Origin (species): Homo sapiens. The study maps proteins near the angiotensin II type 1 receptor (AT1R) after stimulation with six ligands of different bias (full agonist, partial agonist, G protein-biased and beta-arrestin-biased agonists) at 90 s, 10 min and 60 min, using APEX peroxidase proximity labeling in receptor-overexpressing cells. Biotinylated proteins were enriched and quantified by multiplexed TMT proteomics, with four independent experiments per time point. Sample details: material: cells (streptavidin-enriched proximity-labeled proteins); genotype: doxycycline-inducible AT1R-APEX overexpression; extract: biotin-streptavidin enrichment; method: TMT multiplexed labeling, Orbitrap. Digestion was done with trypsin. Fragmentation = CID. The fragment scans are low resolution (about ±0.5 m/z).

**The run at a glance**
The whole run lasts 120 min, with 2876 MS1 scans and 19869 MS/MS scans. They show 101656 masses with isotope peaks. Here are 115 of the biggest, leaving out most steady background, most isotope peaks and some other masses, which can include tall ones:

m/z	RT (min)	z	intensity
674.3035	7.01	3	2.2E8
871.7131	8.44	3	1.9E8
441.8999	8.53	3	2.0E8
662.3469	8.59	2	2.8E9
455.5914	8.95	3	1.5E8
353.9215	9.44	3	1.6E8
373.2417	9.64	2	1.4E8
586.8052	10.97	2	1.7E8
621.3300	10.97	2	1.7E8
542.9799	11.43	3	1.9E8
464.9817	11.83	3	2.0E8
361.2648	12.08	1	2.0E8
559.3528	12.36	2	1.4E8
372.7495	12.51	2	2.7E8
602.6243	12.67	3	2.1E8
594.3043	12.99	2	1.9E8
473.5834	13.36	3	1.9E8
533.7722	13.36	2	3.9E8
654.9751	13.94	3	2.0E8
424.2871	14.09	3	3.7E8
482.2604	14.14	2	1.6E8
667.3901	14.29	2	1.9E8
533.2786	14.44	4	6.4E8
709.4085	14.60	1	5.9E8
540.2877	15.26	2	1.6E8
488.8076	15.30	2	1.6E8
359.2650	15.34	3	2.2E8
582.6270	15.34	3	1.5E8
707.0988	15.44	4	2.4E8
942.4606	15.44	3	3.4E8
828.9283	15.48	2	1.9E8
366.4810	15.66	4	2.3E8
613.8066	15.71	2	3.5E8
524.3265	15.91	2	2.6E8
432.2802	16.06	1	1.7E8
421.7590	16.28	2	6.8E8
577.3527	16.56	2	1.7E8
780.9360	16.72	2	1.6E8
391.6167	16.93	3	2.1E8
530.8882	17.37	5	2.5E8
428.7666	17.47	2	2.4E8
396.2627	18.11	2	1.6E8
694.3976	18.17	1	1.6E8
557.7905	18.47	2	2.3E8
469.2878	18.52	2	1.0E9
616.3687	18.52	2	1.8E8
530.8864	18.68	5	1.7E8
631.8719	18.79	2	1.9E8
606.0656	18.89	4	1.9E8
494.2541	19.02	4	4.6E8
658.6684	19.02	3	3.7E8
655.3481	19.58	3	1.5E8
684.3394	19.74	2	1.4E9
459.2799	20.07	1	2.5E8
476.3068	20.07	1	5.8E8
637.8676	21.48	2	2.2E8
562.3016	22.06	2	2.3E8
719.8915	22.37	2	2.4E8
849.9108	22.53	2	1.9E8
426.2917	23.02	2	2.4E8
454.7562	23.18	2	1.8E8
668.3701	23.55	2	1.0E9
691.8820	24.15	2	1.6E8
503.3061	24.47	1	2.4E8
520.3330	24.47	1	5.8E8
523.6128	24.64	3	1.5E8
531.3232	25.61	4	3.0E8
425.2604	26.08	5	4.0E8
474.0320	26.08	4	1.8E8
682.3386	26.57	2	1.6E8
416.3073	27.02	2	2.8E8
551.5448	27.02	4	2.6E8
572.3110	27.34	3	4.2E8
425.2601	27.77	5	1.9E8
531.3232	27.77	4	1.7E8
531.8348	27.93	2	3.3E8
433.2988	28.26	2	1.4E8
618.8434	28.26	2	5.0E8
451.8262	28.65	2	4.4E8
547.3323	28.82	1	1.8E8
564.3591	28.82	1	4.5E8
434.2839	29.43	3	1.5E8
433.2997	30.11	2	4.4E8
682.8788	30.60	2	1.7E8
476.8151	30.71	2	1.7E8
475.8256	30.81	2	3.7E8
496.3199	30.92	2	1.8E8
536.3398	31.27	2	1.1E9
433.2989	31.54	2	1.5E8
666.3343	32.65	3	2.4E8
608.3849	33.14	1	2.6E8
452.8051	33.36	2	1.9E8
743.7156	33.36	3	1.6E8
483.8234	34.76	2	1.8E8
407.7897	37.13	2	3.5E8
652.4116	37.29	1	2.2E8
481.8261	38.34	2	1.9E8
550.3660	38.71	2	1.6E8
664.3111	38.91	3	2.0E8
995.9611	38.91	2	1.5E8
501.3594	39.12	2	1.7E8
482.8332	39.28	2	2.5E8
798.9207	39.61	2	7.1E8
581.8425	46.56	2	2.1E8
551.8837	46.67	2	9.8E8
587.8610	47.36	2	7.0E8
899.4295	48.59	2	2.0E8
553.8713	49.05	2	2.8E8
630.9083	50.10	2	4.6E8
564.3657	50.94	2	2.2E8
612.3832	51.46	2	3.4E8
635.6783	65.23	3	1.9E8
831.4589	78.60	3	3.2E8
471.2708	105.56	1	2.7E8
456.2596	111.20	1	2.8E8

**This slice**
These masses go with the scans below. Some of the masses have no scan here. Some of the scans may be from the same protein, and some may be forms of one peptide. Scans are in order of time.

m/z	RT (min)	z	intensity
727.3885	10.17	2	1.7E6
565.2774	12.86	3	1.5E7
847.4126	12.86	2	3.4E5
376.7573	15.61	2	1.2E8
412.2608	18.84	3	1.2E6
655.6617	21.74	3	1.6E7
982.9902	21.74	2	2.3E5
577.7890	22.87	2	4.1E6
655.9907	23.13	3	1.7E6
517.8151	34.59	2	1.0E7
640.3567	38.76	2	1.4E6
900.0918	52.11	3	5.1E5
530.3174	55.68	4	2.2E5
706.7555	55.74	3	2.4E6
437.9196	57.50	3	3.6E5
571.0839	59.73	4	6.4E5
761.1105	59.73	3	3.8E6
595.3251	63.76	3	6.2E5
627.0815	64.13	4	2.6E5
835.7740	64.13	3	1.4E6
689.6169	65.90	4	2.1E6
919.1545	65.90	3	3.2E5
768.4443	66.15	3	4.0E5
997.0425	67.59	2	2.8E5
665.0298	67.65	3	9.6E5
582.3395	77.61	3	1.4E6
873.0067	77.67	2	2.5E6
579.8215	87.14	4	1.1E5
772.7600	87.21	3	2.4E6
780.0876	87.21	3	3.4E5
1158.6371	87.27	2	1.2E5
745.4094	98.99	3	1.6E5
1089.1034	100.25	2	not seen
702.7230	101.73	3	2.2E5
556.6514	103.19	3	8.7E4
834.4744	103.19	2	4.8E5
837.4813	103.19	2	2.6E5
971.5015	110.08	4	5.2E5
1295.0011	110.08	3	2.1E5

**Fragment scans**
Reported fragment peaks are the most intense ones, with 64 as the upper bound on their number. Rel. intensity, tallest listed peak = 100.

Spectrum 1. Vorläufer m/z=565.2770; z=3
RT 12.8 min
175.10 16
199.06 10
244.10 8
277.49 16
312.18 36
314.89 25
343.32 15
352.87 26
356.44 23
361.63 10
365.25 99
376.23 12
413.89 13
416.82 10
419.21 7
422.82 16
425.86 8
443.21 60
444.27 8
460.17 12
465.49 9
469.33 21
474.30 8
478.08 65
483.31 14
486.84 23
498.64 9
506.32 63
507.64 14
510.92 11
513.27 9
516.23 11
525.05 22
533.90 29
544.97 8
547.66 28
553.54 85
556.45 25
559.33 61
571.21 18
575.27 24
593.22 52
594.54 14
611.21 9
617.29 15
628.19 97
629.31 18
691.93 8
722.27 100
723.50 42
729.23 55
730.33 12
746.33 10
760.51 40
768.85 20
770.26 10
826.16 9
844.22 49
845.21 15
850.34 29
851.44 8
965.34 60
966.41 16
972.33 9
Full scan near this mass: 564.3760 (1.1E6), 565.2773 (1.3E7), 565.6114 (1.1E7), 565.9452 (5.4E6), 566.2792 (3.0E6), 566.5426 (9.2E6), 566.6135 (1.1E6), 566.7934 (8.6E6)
Call: (+229.16)-IYSEQDTGQMHR (confidence 99%)
Source protein: Pyruvate carboxylase, mitochondrial (PC, P11498)
Annotation:
175.10 y1+
312.18 y2+
365.25 y6++
422.82 y7++
443.21 y3+
444.27 y3+ isotope
474.30 b6-H2O++
483.31 b6++
486.84 y8++
506.32 b2+
533.90 b7++
559.33 precursor-H2O+++
571.21 y4+
575.27 b3-H2O+
593.22 b3+
611.21 y5-NH3+
617.29 b9-H2O++
628.19 y5+
629.31 y5+ isotope
691.93 b10++
722.27 b4+
729.23 y6+
730.33 y6+ isotope
760.51 b11++
844.22 y7+
845.21 y7+ isotope
850.34 b5+
851.44 b5+ isotope
965.34 b6+
966.41 b6+ isotope
972.33 y8+

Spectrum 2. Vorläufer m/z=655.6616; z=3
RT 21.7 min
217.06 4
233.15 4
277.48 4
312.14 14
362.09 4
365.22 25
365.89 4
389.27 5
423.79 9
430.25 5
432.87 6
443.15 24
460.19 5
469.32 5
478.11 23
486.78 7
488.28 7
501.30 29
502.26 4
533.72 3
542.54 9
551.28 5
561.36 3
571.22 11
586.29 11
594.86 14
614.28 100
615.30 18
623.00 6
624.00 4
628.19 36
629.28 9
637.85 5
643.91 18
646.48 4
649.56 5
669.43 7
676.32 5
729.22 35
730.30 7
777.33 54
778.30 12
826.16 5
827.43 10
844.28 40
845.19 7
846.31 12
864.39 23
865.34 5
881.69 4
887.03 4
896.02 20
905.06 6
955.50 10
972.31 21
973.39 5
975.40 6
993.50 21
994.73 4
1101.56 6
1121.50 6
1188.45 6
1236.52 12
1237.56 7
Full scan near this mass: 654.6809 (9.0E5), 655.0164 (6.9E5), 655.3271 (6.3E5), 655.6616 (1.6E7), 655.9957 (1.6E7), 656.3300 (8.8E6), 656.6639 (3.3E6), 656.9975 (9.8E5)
Against scan 1, the neutral mass is about 271.15 Da heavier. Shared peaks include scan 1's y3+, y4+, y5+, y6+, y6++, y7+, y8+ and y8++. Shifted by that mass: scan 1's b2+ to 777.33 (b5+ here), b3+ to 864.39 (b6+ here), b4+ to 993.50 (b7+ here), b5+ to 1121.50 (b8+ here), b6+ to 1236.52 (b9+ here).
Call: (+229.16)-TVAIYSEQDTGQMHR (confidence 99%)
Source protein: Pyruvate carboxylase, mitochondrial (PC, P11498)
Annotation:
312.14 y2+
365.22 y6++
430.25 b2+
443.15 y3+
478.11 y8-NH3++ or y8-H2O++
486.78 y8++
488.28 b7-H2O++
501.30 b3+
502.26 b3+ isotope
551.28 y9++
561.36 b8++
571.22 y4+
586.29 a4+ or y10-NH3++
594.86 y10++
614.28 b4+
615.30 b4+ isotope
628.19 y5+
629.28 y5+ isotope
669.43 b10++
676.32 y11++
729.22 y6+
730.30 y6+ isotope
777.33 b5+
778.30 b5+ isotope
827.43 b13++
844.28 y7+
845.19 y7+ isotope
846.31 b6-H2O+
864.39 b6+
865.34 b6+ isotope
896.02 b14++
972.31 y8+
973.39 y8+ isotope
975.40 b7-H2O+
993.50 b7+
1121.50 b8+
1188.45 y10+
1236.52 b9+
1237.56 b9+ isotope

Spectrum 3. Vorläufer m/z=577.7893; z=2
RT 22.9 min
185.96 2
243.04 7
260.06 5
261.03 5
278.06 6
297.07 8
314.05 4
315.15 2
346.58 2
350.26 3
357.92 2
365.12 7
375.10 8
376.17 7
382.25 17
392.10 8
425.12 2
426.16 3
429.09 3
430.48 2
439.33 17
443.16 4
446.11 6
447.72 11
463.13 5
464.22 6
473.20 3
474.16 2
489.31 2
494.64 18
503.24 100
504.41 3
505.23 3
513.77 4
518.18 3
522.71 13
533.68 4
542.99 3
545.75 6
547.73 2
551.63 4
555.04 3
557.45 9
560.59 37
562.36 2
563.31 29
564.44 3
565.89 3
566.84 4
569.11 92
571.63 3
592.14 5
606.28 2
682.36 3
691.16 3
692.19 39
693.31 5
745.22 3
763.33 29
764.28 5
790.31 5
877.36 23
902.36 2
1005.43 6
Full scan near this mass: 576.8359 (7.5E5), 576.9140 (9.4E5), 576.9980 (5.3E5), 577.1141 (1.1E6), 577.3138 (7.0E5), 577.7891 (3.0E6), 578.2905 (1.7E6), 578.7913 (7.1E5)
Call: (+229.16)-AYVEANQM (confidence 99%)
Source protein: Pyruvate carboxylase, mitochondrial (PC, P11498)
Annotation:
260.06 y2-H2O+
278.06 y2+
375.10 y3-NH3+
392.10 y3+
463.13 y4+
464.22 b2+
563.31 b3+
564.44 b3+ isotope
569.11 precursor-H2O++
592.14 y5+
691.16 y6+
692.19 b4+
693.31 b4+ isotope
763.33 b5+
764.28 b5+ isotope
877.36 b6+
1005.43 b7+

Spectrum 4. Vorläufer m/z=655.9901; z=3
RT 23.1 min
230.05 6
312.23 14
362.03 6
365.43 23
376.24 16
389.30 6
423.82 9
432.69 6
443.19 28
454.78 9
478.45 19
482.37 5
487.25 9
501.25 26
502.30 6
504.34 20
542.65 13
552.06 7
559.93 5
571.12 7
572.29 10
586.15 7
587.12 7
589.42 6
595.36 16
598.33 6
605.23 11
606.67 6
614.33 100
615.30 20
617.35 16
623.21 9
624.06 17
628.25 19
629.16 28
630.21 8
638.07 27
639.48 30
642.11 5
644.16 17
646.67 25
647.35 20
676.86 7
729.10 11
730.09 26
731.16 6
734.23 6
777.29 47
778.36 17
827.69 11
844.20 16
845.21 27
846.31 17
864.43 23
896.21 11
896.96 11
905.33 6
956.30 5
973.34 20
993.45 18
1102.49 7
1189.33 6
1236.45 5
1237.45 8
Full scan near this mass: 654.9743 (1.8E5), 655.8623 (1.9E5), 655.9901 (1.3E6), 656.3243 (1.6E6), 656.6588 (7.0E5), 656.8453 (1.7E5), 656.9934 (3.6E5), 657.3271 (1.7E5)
Compared with scan 2, the neutral mass is about 0.99 Da heavier. Shared peaks include scan 2's b6+, b7+, b9+, b13++, b14++, y2+, y3+ and y8++.
Call: (+229.16)-TVAIYSEQDTGQ(+0.98)MHR (confidence 75%) / (+229.16)-TVAIYSEQ(+0.98)DTGQMHR (confidence 20%)
Too few site-determining ions to place the modification firmly.
Source protein: Pyruvate carboxylase, mitochondrial (PC, P11498)
Annotation for the first candidate:
312.23 y2+
432.69 b6++
443.19 y3+
487.25 y8++
501.25 b3+
502.30 b3+ isotope
542.65 y9-H2O++
572.29 y4+
586.15 y10-H2O++
595.36 y10++
614.33 b4+
615.30 b4+ isotope
629.16 y5+
630.21 y5+ isotope
676.86 y11++
777.29 b5+
778.36 b5+ isotope
827.69 b13++
845.21 y7+
846.31 y7+ isotope
864.43 b6+
896.21 b14++
956.30 y8-NH3+
973.34 y8+
993.45 b7+
1102.49 y9+
1189.33 y10+
1236.45 b9+

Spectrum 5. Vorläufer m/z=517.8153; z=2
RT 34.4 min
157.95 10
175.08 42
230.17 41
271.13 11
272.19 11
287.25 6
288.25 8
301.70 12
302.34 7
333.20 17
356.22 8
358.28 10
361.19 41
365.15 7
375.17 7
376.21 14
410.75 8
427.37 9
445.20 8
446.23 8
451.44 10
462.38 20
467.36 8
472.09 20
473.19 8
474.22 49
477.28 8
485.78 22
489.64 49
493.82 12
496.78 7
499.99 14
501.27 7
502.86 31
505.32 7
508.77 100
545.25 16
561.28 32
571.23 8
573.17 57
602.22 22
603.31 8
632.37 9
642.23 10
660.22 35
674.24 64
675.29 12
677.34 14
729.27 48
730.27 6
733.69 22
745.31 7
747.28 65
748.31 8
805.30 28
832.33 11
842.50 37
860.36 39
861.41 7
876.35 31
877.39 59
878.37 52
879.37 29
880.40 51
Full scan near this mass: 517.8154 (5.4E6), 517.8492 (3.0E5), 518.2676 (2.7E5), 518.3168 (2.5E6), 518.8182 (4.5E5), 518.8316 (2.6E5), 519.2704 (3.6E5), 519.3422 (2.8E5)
Call: (+229.16)-MLVSSLR (confidence 99%)
Source protein: Pyruvate carboxylase, mitochondrial (PC, P11498)
Annotation:
157.95 y1-NH3+
175.08 y1+
271.13 y2-NH3+
288.25 y2+
333.20 a1+
361.19 b1+
375.17 y3+
445.20 y4-NH3+
462.38 y4+
474.22 b2+
508.77 precursor-H2O++
545.25 a3+
561.28 y5+
573.17 b3+
642.23 b4-H2O+
660.22 b4+
674.24 y6+
675.29 y6+ isotope
729.27 b5-H2O+
730.27 b5-H2O+ isotope
747.28 b5+
748.31 b5+ isotope
860.36 b6+
861.41 b6+ isotope

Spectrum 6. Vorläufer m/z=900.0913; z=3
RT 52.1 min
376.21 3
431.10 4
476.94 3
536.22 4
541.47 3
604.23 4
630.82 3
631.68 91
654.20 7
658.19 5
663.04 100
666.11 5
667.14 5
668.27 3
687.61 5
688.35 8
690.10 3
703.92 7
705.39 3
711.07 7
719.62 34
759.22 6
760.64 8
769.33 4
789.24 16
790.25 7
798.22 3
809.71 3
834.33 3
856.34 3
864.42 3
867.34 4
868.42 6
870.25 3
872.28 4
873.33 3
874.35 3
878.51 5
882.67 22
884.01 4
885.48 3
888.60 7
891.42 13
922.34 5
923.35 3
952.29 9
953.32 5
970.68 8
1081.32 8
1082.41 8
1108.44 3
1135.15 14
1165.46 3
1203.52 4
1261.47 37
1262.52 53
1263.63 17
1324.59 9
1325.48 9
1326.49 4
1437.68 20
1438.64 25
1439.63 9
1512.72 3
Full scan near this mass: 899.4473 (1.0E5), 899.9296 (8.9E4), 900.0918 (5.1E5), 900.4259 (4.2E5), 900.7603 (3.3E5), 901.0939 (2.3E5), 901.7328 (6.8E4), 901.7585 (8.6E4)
Call: (+229.16)-SGNSDVYENEIPGGQYTNLHFQ (confidence 99%)
Source protein: Pyruvate carboxylase, mitochondrial (PC, P11498)
Annotation:
431.10 y3+
631.68 y11++
658.19 y5+
663.04 b10++
690.10 b5+
719.62 b11++
759.22 y6+
789.24 b6+
790.25 b6+ isotope
922.34 y7+
923.35 y7+ isotope
952.29 b7+
953.32 b7+ isotope
1081.32 b8+
1261.47 y11+
1324.59 b10+
1325.48 b10+ isotope
1437.68 b11+

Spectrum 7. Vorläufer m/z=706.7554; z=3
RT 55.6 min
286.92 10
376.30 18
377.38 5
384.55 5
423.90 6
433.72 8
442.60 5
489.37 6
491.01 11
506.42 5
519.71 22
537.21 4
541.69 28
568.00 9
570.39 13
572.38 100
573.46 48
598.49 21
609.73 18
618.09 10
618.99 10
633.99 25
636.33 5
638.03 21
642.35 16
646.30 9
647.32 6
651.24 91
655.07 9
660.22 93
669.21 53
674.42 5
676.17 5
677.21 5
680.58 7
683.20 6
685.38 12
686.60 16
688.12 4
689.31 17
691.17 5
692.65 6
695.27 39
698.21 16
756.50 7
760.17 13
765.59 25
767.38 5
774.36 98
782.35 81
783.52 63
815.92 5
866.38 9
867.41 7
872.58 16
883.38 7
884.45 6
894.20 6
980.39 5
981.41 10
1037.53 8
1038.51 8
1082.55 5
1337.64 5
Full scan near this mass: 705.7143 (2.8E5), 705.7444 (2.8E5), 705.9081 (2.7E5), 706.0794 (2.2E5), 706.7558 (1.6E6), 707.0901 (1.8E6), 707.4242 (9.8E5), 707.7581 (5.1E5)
Call: (+229.16)-LGHVMVNGPTTPIPVK(+229.16) (confidence 99%)
Source protein: Pyruvate carboxylase, mitochondrial (PC, P11498)
Annotation:
286.92 y3++
376.30 y1+
377.38 y1+ isotope
433.72 b6++
491.01 b7++
519.71 b8++
537.21 b3+
541.69 y8++
568.00 b9++
572.38 y3+
573.46 y3+ isotope
609.73 b10-H2O++ or b10-NH3++
636.33 b4+
660.22 b11-H2O++ or b11-NH3++
669.21 b11++
685.38 y4+
767.38 b5+
774.36 b13++
782.35 y5+
866.38 b6+
883.38 y6+
980.39 b7+
1037.53 b8+

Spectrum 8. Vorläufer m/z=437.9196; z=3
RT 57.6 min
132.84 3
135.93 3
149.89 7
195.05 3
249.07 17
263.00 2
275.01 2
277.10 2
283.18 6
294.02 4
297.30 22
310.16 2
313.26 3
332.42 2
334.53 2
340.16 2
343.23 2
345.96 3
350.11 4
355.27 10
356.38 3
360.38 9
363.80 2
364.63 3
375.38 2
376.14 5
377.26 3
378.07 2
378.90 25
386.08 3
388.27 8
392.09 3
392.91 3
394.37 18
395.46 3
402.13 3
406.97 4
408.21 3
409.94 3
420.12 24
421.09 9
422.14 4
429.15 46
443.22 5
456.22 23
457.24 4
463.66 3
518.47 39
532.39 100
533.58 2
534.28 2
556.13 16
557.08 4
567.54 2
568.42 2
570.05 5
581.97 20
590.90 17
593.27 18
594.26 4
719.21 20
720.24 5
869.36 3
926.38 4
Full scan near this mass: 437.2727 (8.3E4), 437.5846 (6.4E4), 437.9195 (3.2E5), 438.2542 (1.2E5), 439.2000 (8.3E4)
Call: (+229.16)-LLHYLGHVM (confidence 99%)
Source protein: Pyruvate carboxylase, mitochondrial (PC, P11498)
Annotation:
135.93 imm(Y)
149.89 y1+
249.07 y2+
297.30 b3++
343.23 b1+
355.27 b7+++
360.38 y6++
378.90 b4++
386.08 y3+
429.15 y7++
443.22 y4+
456.22 b2+
457.24 b2+ isotope
463.66 b6++
532.39 b7++
556.13 y5+
557.08 y5+ isotope
581.97 b8++
593.27 b3+
594.26 b3+ isotope
719.21 y6+
720.24 y6+ isotope
869.36 b5+
926.38 b6+

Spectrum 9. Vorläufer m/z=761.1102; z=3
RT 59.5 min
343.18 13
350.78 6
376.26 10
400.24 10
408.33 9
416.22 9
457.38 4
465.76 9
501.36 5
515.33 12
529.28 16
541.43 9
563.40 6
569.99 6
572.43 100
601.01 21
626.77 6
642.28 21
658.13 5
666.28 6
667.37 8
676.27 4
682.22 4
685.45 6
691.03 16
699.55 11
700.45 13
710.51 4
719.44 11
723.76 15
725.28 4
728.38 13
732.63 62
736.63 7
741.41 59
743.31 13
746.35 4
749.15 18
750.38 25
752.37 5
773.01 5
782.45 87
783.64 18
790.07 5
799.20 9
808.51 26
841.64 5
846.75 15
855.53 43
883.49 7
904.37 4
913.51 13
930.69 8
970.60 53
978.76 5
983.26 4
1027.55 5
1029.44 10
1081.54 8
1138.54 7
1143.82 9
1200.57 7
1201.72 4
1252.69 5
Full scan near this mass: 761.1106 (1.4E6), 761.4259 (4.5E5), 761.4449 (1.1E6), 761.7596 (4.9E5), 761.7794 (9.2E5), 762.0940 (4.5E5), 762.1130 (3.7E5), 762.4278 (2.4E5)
Compared with scan 7, this peptide measures about 163.06 Da heavier. The peaks in common include that scan's y1+, y3+, y4+, y5+, y6+ and y8++. Shifted by that mass, divided by the ion's charge: that scan's b3+ to 700.45 (b4+ here), b5+ to 930.69 (b6+ here), b6+ to 1029.44 (b7+ here), b6++ to 515.33 (b7++ here), b7+ to 1143.82 (b8+ here).
Call: (+229.16)-YLGHVMVNGPTTPIPVK(+229.16) (confidence 99%)
Source protein: Pyruvate carboxylase, mitochondrial (PC, P11498)
Annotation:
343.18 y4++
350.78 b4++
376.26 y1+
400.24 b5++
457.38 y2-H2O+
465.76 b6++
515.33 b7++
541.43 y8++
563.40 b3+
569.99 y9++
572.43 y3+
601.01 b9++
685.45 y4+
691.03 b11-H2O++
700.45 b4+
750.38 b12++
782.45 y5+
783.64 y5+ isotope
790.07 b13-H2O++
799.20 b13++
846.75 b14-H2O++
855.53 b14++
883.49 y6+
930.69 b6+
1029.44 b7+
1081.54 y8+
1138.54 y9+
1143.82 b8+
1200.57 b9+
1201.72 b9+ isotope
1252.69 y10+

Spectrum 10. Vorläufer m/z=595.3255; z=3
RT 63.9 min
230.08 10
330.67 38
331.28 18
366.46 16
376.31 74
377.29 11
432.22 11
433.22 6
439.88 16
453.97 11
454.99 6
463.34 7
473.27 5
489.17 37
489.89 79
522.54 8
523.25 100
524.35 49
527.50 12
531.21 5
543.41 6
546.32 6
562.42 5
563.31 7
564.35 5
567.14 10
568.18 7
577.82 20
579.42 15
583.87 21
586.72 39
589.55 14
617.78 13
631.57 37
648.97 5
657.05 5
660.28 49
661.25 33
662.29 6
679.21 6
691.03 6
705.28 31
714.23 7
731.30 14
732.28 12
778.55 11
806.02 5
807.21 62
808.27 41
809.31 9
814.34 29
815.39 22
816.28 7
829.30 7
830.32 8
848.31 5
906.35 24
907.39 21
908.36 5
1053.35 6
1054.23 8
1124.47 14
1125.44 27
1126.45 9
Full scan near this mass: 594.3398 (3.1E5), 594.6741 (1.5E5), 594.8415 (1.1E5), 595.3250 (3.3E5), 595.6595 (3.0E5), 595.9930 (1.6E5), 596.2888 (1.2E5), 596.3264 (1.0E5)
Call: (+229.16)-AMYPDVFAHFK(+229.16) (confidence 99%)
Source protein: Pyruvate carboxylase, mitochondrial (PC, P11498)
Annotation:
330.67 y3++
376.31 y1+
377.29 y1+ isotope
432.22 b2+
439.88 y5++
453.97 b6++
489.17 y6++
523.25 y2+
527.50 b7++
567.14 a3+
589.55 precursor-H2O+++
631.57 b9++
660.28 y3+
705.28 b10++
714.23 y4-NH3+
731.30 y4+
807.21 b5+
808.27 b5+ isotope
906.35 b6+
1053.35 b7+
1124.47 b8+

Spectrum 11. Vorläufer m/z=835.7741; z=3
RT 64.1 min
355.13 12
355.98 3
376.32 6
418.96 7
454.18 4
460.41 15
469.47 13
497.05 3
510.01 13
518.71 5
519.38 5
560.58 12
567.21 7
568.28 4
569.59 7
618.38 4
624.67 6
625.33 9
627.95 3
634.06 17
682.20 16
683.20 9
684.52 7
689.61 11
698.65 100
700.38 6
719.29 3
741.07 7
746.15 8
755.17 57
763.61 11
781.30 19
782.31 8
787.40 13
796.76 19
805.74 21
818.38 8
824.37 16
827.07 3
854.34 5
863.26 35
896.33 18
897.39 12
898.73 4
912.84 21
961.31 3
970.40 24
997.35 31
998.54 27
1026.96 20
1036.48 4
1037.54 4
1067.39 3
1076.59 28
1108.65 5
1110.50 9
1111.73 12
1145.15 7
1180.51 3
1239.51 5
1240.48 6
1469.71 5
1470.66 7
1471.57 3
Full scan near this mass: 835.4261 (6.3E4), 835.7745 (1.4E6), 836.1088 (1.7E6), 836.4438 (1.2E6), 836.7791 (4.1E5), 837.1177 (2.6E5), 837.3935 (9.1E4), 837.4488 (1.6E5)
Call: (+229.16)-LQVEHTVTEEITDVDLVHAQ (confidence 99%)
Source protein: Pyruvate carboxylase, mitochondrial (PC, P11498)
Annotation:
355.13 y3+
355.98 y3+ isotope
469.47 b6++
518.71 b7++
567.21 y5+
634.06 b9++
682.20 y6+
683.20 y6+ isotope
689.61 b10-H2O++ or b10-NH3++
698.65 b10++
755.17 b11++
763.61 b18+++
781.30 y7+
782.31 y7+ isotope
805.74 b12++
818.38 b5-H2O+
863.26 b13++
896.33 y8+
897.39 y8+ isotope
912.84 b14++
970.40 b15++
997.35 y9+
1026.96 b16++
1036.48 b7+
1110.50 y10+
1239.51 y11+
1469.71 y13+

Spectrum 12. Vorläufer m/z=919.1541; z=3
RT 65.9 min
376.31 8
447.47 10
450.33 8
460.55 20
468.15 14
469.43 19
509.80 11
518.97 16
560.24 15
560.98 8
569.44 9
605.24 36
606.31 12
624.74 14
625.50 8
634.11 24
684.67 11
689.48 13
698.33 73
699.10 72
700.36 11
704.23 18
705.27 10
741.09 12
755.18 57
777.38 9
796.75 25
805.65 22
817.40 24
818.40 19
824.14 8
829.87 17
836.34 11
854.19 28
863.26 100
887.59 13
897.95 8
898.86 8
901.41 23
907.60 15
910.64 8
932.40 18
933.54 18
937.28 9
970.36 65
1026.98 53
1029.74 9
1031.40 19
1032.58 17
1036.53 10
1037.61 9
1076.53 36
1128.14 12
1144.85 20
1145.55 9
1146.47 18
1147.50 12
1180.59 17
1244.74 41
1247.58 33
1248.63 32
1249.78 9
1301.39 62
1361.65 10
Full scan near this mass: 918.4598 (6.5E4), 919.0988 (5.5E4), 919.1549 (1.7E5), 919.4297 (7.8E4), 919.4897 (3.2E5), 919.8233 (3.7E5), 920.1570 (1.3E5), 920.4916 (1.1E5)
Against scan 11, this peptide measures about 250.14 Da heavier. Recurring here: that scan's b6++, b7+, b7++, b10++, b11++, b13++, b15++ and b16++. Shifted by that mass: scan 11's y3+ to 605.24 (y5+ here), y5+ to 817.40 (y7+ here), y6+ to 932.40 (y8+ here), y7+ to 1031.40 (y9+ here), y8+ to 1146.47 (y10+ here).
Call: (+229.16)-LQVEHTVTEEITDVDLVHAQIH (confidence 99%)
Source protein: Pyruvate carboxylase, mitochondrial (PC, P11498)
Annotation:
450.33 y4-H2O+
468.15 y4+
469.43 b6++
518.97 b7++
569.44 b8++
605.24 y5+
606.31 y5+ isotope
624.74 y11++ or b9-H2O++
698.33 b10++
704.23 y6+
705.27 y6+ isotope
755.18 b11++
817.40 y7+
836.34 b5+
863.26 b13++
932.40 y8+
970.36 b15++
1026.98 b16++
1031.40 y9+
1036.53 b7+
1076.53 b17++
1144.85 b18++
1146.47 y10+
1147.50 y10+ isotope
1247.58 y11+
1248.63 y11+ isotope

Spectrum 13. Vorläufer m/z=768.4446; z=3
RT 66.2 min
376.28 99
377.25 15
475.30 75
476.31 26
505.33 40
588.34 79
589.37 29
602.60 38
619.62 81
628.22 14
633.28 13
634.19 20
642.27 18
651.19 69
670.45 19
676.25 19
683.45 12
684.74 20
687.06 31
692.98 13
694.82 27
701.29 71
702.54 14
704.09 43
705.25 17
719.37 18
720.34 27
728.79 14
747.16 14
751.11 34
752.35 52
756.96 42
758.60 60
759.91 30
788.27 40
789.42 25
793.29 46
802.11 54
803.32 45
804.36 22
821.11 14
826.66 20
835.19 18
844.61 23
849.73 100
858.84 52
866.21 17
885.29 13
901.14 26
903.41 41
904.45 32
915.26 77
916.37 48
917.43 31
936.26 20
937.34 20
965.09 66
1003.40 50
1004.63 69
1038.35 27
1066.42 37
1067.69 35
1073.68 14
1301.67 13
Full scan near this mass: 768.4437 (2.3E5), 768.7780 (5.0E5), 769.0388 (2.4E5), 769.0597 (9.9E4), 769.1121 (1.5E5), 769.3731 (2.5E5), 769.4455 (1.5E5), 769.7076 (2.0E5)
Call: (+229.16)-AFQGAVISPHYDSLLVK(+229.16) (confidence 99%)
Source protein: Pyruvate carboxylase, mitochondrial (PC, P11498)
Annotation:
376.28 y1+
377.25 y1+ isotope
475.30 y2+
476.31 y2+ isotope
588.34 y3+
589.37 y3+ isotope
602.60 y8++
619.62 b10++ or y15+++
633.28 b4+
651.19 y9++
676.25 a5+
694.82 y10++
701.29 y4+
704.09 b5+
705.25 b5+ isotope
751.11 y11++
758.60 b12++
788.27 y5+
789.42 y5+ isotope
802.11 b13++
858.84 b14++
903.41 y6+
915.26 b15++
1003.40 b8+
1066.42 y7+

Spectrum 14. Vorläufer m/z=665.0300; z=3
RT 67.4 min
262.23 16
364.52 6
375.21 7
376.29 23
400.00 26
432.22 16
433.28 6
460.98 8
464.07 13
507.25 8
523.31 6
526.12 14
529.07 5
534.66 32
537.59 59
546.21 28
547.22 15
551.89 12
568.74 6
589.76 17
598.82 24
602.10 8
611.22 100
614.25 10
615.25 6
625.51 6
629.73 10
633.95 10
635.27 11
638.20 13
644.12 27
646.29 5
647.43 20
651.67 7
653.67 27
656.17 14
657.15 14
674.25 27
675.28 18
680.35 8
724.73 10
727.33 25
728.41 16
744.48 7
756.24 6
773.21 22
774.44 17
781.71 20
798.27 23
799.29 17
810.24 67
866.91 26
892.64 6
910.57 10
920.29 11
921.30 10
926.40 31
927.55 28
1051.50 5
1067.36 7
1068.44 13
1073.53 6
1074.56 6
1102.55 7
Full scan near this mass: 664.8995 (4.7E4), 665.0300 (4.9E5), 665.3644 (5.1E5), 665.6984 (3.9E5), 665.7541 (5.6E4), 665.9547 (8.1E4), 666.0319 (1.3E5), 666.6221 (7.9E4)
Call: (+229.16)-IVGDLAQFM(+15.99)VQNGLSR (confidence 99%)
Source protein: Pyruvate carboxylase, mitochondrial (PC, P11498)
Annotation:
375.21 y3+
432.22 y4+
433.28 y4+ isotope
534.66 y9++
537.59 b8++
546.21 y5+
611.22 b9++
614.25 b4+
633.95 y11++
674.25 y6+
727.33 b5+
756.24 y7-NH3+
773.21 y7+
798.27 b6+
810.24 b13++
866.91 b14++
920.29 y8+
926.40 b7+
1067.36 y9+
1073.53 b8+

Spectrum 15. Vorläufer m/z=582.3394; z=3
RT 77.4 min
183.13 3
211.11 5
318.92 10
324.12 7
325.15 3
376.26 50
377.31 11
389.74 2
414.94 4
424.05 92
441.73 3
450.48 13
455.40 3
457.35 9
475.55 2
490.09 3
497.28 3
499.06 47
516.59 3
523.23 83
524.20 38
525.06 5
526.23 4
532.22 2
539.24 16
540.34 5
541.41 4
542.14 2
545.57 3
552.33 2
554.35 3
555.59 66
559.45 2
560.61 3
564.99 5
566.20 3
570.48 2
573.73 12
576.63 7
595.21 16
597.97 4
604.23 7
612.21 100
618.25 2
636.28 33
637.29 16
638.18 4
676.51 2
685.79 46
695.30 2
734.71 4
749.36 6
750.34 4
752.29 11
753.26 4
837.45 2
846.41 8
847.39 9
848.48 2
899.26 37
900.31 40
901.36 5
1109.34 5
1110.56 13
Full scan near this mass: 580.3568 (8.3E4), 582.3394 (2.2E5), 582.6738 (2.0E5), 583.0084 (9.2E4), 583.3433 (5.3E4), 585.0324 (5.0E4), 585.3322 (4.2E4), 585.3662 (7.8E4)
Call: (+229.16)-SNTYGFPIIFK(+229.16) (confidence 99%)
Source protein: Pyruvate carboxylase, mitochondrial (PC, P11498)
Annotation:
318.92 y3++
376.26 y1+
377.31 y1+ isotope
424.05 y5++
450.48 b6++
497.28 y6++
499.06 b7++
523.23 y2+
524.20 y2+ isotope
532.22 b3+
555.59 b8++
612.21 b9++
636.28 y3+
637.29 y3+ isotope
685.79 b10++
695.30 b4+
749.36 y4+
752.29 b5+
753.26 b5+ isotope
846.41 y5+
899.26 b6+

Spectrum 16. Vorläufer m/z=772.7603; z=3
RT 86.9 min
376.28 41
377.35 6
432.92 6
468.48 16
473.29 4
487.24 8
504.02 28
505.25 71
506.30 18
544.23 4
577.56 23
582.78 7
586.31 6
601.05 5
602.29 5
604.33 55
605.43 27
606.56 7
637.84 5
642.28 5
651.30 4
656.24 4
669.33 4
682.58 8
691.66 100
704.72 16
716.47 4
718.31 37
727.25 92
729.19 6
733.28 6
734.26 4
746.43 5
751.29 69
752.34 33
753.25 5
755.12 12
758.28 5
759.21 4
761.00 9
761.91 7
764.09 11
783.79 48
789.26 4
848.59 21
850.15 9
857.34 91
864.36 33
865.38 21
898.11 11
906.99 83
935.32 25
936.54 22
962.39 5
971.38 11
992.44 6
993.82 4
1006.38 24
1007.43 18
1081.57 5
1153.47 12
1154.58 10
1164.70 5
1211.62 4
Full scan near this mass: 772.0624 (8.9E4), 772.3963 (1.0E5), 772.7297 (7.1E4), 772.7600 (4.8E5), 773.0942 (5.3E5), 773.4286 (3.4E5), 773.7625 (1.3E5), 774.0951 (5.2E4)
Call: (+229.16)-AYSEALAAFGNGALFVEK(+229.16) (confidence 99%)
Source protein: Pyruvate carboxylase, mitochondrial (PC, P11498)
Annotation:
376.28 y1+
377.35 y1+ isotope
468.48 y6++ or b7++
487.24 y2-H2O+
505.25 y2+
506.30 y2+ isotope
577.56 b9++
586.31 y3-H2O+
604.33 y3+
605.43 y3+ isotope
691.66 y11++ or b12++
727.25 y12++ or b13++
751.29 y4+ or b5+
783.79 y13++ or b14++
857.34 b15++
864.36 y5+ or b6+
935.32 b7+ or y6+
971.38 b17++
992.44 y7+
1006.38 b8+
1007.43 b8+ isotope
1153.47 b9+
1154.58 b9+ isotope

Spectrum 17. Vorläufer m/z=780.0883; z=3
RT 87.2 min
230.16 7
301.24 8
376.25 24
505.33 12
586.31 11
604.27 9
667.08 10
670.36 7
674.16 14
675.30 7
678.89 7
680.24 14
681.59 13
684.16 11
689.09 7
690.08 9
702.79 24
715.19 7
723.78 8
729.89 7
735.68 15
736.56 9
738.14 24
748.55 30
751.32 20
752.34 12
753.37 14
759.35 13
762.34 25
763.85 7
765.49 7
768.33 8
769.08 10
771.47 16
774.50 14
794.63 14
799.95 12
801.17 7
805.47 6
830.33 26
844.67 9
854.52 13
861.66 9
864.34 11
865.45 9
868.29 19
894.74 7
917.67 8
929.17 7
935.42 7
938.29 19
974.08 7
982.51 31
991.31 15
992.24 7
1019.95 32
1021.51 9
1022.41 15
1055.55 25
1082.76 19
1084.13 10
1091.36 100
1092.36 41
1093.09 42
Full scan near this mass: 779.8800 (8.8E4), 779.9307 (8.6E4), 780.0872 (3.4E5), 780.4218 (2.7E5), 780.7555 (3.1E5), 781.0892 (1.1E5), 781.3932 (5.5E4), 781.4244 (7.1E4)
Call: unknown

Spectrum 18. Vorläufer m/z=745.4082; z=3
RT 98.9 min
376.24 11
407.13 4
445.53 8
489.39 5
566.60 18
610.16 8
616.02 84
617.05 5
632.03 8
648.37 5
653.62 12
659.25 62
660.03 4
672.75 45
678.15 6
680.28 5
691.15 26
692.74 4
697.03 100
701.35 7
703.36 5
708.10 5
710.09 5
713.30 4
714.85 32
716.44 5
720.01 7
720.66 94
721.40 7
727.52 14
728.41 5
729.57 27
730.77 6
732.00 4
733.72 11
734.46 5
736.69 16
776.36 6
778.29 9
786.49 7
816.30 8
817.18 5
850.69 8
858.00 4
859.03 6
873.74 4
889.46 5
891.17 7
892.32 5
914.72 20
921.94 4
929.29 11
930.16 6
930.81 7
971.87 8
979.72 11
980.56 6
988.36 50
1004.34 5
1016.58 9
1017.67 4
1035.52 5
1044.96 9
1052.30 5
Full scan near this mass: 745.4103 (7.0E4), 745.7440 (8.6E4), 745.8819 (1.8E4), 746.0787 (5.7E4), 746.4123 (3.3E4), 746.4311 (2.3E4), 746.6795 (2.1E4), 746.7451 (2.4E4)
Call: (+229.16)-TNIAFLQNVLNNQQFLAG (confidence 85%)
Source protein: Pyruvate carboxylase, mitochondrial (PC, P11498)
Annotation:
407.13 y4+
445.53 b6++ or b2+
566.60 b8++
616.02 b9++
672.75 b10++
720.66 b11-H2O++
729.57 b11++
776.36 b5+
850.69 b13++
889.46 b6+
914.72 b14++
988.36 b15++
1044.96 b16++

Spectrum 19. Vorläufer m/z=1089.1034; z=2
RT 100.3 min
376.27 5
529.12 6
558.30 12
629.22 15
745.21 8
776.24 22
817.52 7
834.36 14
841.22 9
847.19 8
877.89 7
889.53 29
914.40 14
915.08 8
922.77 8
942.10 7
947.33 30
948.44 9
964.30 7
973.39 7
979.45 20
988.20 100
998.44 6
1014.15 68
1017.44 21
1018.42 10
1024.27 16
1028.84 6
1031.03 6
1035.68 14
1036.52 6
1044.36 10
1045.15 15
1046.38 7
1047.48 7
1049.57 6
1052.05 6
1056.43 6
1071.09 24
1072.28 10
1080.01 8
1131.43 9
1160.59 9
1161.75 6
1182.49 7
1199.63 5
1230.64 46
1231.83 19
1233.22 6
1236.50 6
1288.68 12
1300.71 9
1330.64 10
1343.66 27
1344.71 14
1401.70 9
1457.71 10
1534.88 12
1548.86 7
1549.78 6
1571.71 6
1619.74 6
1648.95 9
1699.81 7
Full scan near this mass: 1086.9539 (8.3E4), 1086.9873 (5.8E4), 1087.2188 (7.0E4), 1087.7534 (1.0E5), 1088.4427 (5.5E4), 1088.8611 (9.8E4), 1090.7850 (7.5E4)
Call: (+229.16)-TNIAFLQNVLNNQQFLA (confidence 99%)
Source protein: Pyruvate carboxylase, mitochondrial (PC, P11498)
Annotation:
558.30 b3+
629.22 b4+
776.24 b5+
834.36 y7+
889.53 b6+
947.33 y8+
948.44 y8+ isotope
1017.44 b7+
1018.42 b7+ isotope
1080.01 precursor-H2O++
1131.43 b8+
1160.59 y10+
1161.75 y10+ isotope
1230.64 b9+
1231.83 b9+ isotope
1288.68 y11+
1343.66 b10+
1344.71 b10+ isotope
1401.70 y12+
1457.71 b11+
1548.86 y13+
1549.78 y13+ isotope
1571.71 b12+
1619.74 y14+
1699.81 b13+

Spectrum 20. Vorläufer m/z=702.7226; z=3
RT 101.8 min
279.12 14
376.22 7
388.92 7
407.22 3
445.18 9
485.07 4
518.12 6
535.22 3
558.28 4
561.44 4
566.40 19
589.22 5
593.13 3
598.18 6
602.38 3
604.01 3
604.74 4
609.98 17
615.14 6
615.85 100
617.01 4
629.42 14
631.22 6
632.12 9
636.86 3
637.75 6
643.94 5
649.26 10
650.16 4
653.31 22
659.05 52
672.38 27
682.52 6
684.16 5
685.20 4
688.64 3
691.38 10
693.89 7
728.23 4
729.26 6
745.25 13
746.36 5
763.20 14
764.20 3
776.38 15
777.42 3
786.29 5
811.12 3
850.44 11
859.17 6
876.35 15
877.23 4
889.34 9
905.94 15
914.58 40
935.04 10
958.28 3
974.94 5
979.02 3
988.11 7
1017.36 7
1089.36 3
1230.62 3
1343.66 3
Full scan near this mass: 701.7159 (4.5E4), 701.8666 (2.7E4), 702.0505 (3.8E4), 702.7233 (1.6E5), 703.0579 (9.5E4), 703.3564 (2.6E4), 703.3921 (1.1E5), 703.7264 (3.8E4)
Relative to scan 19, this peptide measures about 71.05 Da lighter. Recurring here: scan 19's b3+, b4+, b5+, b6+, b9+ and b10+. Shifted by that mass: that scan's y7+ to 763.20 (y6+ here), y8+ to 876.35 (y7+ here).
Call: (+229.16)-TNIAFLQNVLNNQQFL (confidence 99%)
Source protein: Pyruvate carboxylase, mitochondrial (PC, P11498)
Annotation:
279.12 y2+
407.22 y3+
445.18 b2+
535.22 y4+
558.28 b3+
566.40 b8++
615.85 b9++
629.42 b4+
631.22 y5-H2O+
649.26 y5+
650.16 y5+ isotope
672.38 b10++
745.25 y6-H2O+
763.20 y6+
764.20 y6+ isotope
776.38 b5+
850.44 b13++
876.35 y7+
877.23 y7+ isotope
889.34 b6+
905.94 b14-H2O++ or b14-NH3++
914.58 b14++
979.02 b15-H2O++
988.11 b15++
1230.62 b9+
1343.66 b10+

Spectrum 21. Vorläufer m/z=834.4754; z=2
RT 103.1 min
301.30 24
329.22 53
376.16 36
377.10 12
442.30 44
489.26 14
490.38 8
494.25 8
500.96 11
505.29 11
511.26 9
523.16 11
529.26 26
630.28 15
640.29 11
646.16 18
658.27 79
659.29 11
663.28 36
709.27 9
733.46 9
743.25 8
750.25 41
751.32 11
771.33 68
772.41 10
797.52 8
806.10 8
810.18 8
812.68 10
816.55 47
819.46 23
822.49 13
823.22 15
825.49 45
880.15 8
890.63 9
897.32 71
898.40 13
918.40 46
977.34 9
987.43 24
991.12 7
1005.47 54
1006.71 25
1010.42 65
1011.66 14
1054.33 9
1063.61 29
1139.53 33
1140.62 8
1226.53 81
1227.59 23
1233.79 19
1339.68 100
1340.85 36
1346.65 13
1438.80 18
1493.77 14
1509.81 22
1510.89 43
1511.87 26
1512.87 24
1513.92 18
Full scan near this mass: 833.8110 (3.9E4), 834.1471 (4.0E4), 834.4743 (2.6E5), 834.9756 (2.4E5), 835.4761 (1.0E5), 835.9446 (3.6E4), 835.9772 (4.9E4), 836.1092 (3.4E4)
Call: (+229.16)-VLSEIFSPMLFR (confidence 99%)
Source protein: Phosphatidylinositol 3-kinase regulatory subunit alpha (PIK3R1, P27986)
Annotation:
329.22 b1+
376.16 y6++
442.30 b2+
511.26 b3-H2O+
529.26 b3+
630.28 a4+
640.29 b4-H2O+
646.16 y5-NH3+
658.27 b4+
659.29 b4+ isotope
663.28 y5+
750.25 y6+
751.32 y6+ isotope
771.33 b5+
772.41 b5+ isotope
825.49 precursor-H2O++
897.32 y7+
898.40 y7+ isotope
918.40 b6+
987.43 b7-H2O+
1005.47 b7+
1010.42 y8+
1139.53 y9+
1140.62 y9+ isotope
1226.53 y10+
1227.59 y10+ isotope
1339.68 y11+
1340.85 y11+ isotope
1346.65 b10+
1493.77 b11+

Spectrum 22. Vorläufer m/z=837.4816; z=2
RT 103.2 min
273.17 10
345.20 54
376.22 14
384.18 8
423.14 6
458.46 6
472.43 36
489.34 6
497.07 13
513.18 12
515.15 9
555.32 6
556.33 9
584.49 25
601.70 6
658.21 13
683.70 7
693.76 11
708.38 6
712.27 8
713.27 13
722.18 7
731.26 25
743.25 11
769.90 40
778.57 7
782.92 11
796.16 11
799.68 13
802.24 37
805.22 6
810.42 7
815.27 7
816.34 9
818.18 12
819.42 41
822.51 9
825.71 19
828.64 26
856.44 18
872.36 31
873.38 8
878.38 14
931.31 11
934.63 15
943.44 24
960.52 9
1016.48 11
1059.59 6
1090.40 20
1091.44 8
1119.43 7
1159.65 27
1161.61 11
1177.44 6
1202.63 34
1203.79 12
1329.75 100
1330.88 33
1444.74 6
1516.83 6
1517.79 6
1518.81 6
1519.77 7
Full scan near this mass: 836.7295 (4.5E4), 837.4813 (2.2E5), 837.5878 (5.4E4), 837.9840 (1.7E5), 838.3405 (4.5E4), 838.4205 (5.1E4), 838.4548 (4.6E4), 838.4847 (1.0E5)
Call: (+229.16)-DPAAFAPILNFLR (confidence 90%)
Source protein: BTB/POZ domain-containing protein KCTD3 (KCTD3, Q9Y597)
Annotation:
345.20 b1+
472.43 y8++
513.18 b3+
556.33 a4+
713.27 b5-H2O+
731.26 b5+
802.24 b6+
828.64 precursor-H2O++
872.36 y7+
873.38 y7+ isotope
943.44 y8+
1090.40 y9+
1091.44 y9+ isotope
1161.61 y10+
1329.75 y12+
1330.88 y12+ isotope

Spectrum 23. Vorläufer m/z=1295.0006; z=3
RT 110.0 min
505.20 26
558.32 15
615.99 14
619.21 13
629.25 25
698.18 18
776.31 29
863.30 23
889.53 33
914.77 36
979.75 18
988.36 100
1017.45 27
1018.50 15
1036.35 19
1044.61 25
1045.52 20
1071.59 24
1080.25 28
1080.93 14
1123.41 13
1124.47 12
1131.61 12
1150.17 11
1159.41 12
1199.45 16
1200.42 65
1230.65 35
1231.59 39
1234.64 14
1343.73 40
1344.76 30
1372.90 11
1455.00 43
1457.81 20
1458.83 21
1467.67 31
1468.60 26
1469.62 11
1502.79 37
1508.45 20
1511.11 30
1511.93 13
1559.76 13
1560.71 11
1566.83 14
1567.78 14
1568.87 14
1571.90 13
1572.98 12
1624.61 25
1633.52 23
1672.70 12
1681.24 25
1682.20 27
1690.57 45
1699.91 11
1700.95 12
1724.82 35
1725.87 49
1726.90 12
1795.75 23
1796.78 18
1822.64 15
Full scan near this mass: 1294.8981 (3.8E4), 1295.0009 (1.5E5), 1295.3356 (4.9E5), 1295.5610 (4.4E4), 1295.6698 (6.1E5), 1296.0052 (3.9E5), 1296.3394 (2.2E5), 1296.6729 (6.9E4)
Relative to scan 18, the neutral mass is about 1648.78 Da heavier. Shared peaks include that scan's b5+, b6+, b9++ and b16++.
Call: (+229.16)-TNIAFLQNVLNNQQFLAGTVDTQFIDENPELF (confidence 99%)
Source protein: Pyruvate carboxylase, mitochondrial (PC, P11498)
Annotation:
505.20 y4+
558.32 b3+
615.99 b9++
619.21 y5+
629.25 b4+
776.31 b5+
863.30 y7+
889.53 b6+
1017.45 b7+
1018.50 b7+ isotope
1044.61 b16++
1080.25 b17++
1123.41 y9+
1131.61 b8+
1150.17 b19-H2O++
1159.41 b19++
1230.65 b9+
1343.73 b10+
1344.76 b10+ isotope
1457.81 b11+
1458.83 b11+ isotope
1467.67 y12+
1468.60 y12+ isotope
1511.11 b25++
1566.83 y13+
1567.78 y13+ isotope
1571.90 b12+
1572.98 b12+ isotope
1699.91 b13+
1700.95 b13+ isotope
1724.82 y15+
1795.75 y16+
1796.78 y16+ isotope

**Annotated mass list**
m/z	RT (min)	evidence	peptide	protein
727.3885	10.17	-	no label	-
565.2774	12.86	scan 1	(+229.16)-IYSEQDTGQMHR	PC
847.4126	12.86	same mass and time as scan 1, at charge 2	(+229.16)-IYSEQDTGQMHR	PC
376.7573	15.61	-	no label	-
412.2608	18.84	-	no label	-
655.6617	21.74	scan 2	(+229.16)-TVAIYSEQDTGQMHR	PC
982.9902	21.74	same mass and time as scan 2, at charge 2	(+229.16)-TVAIYSEQDTGQMHR	PC
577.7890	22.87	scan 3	(+229.16)-AYVEANQM	PC
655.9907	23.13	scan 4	(+229.16)-TVAIYSEQDTGQ(+0.98)MHR (site uncertain)	PC
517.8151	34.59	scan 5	(+229.16)-MLVSSLR	PC
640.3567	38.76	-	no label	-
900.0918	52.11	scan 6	(+229.16)-SGNSDVYENEIPGGQYTNLHFQ	PC
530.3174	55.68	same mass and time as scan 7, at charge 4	(+229.16)-LGHVMVNGPTTPIPVK(+229.16)	PC
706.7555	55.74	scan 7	(+229.16)-LGHVMVNGPTTPIPVK(+229.16)	PC
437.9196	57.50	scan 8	(+229.16)-LLHYLGHVM	PC
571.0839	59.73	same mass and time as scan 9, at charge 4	(+229.16)-YLGHVMVNGPTTPIPVK(+229.16)	PC
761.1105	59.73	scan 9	(+229.16)-YLGHVMVNGPTTPIPVK(+229.16)	PC
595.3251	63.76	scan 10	(+229.16)-AMYPDVFAHFK(+229.16)	PC
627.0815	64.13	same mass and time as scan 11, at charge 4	(+229.16)-LQVEHTVTEEITDVDLVHAQ	PC
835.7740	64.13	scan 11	(+229.16)-LQVEHTVTEEITDVDLVHAQ	PC
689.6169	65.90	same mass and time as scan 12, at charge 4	(+229.16)-LQVEHTVTEEITDVDLVHAQIH	PC
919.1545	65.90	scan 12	(+229.16)-LQVEHTVTEEITDVDLVHAQIH	PC
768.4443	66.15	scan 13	(+229.16)-AFQGAVISPHYDSLLVK(+229.16)	PC
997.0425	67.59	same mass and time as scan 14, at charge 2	(+229.16)-IVGDLAQFM(+15.99)VQNGLSR	PC
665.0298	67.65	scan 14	(+229.16)-IVGDLAQFM(+15.99)VQNGLSR	PC
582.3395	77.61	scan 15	(+229.16)-SNTYGFPIIFK(+229.16)	PC
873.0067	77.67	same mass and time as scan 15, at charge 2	(+229.16)-SNTYGFPIIFK(+229.16)	PC
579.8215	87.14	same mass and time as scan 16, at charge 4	(+229.16)-AYSEALAAFGNGALFVEK(+229.16)	PC
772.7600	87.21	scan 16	(+229.16)-AYSEALAAFGNGALFVEK(+229.16)	PC
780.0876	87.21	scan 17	no label	-
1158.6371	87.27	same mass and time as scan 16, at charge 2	(+229.16)-AYSEALAAFGNGALFVEK(+229.16)	PC
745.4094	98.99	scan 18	(+229.16)-TNIAFLQNVLNNQQFLAG	PC
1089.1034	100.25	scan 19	(+229.16)-TNIAFLQNVLNNQQFLA	PC
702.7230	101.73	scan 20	(+229.16)-TNIAFLQNVLNNQQFL	PC
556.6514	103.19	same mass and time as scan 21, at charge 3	(+229.16)-VLSEIFSPMLFR	PIK3R1
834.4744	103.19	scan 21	(+229.16)-VLSEIFSPMLFR	PIK3R1
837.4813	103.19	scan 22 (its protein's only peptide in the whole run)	(+229.16)-DPAAFAPILNFLR	KCTD3 (rests on one peptide)
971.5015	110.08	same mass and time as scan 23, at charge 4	(+229.16)-TNIAFLQNVLNNQQFLAGTVDTQFIDENPELF	PC
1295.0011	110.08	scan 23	(+229.16)-TNIAFLQNVLNNQQFLAGTVDTQFIDENPELF	PC

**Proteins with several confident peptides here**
- Scans 1, 2, 3, 4, 5, 6, 7, 8, 9, 10, 11, 12, 13, 14, 15, 16, 18, 19, 20 and 23: 19 peptides of Pyruvate carboxylase, mitochondrial (PC, P11498). These scans cover residues 63-77, 184-194, 220-237, 329-350, 412-428, 457-488, 500-519, 754-760, 856-877, 893-900, 913-928 and 1011-1021 of its 1178 residues.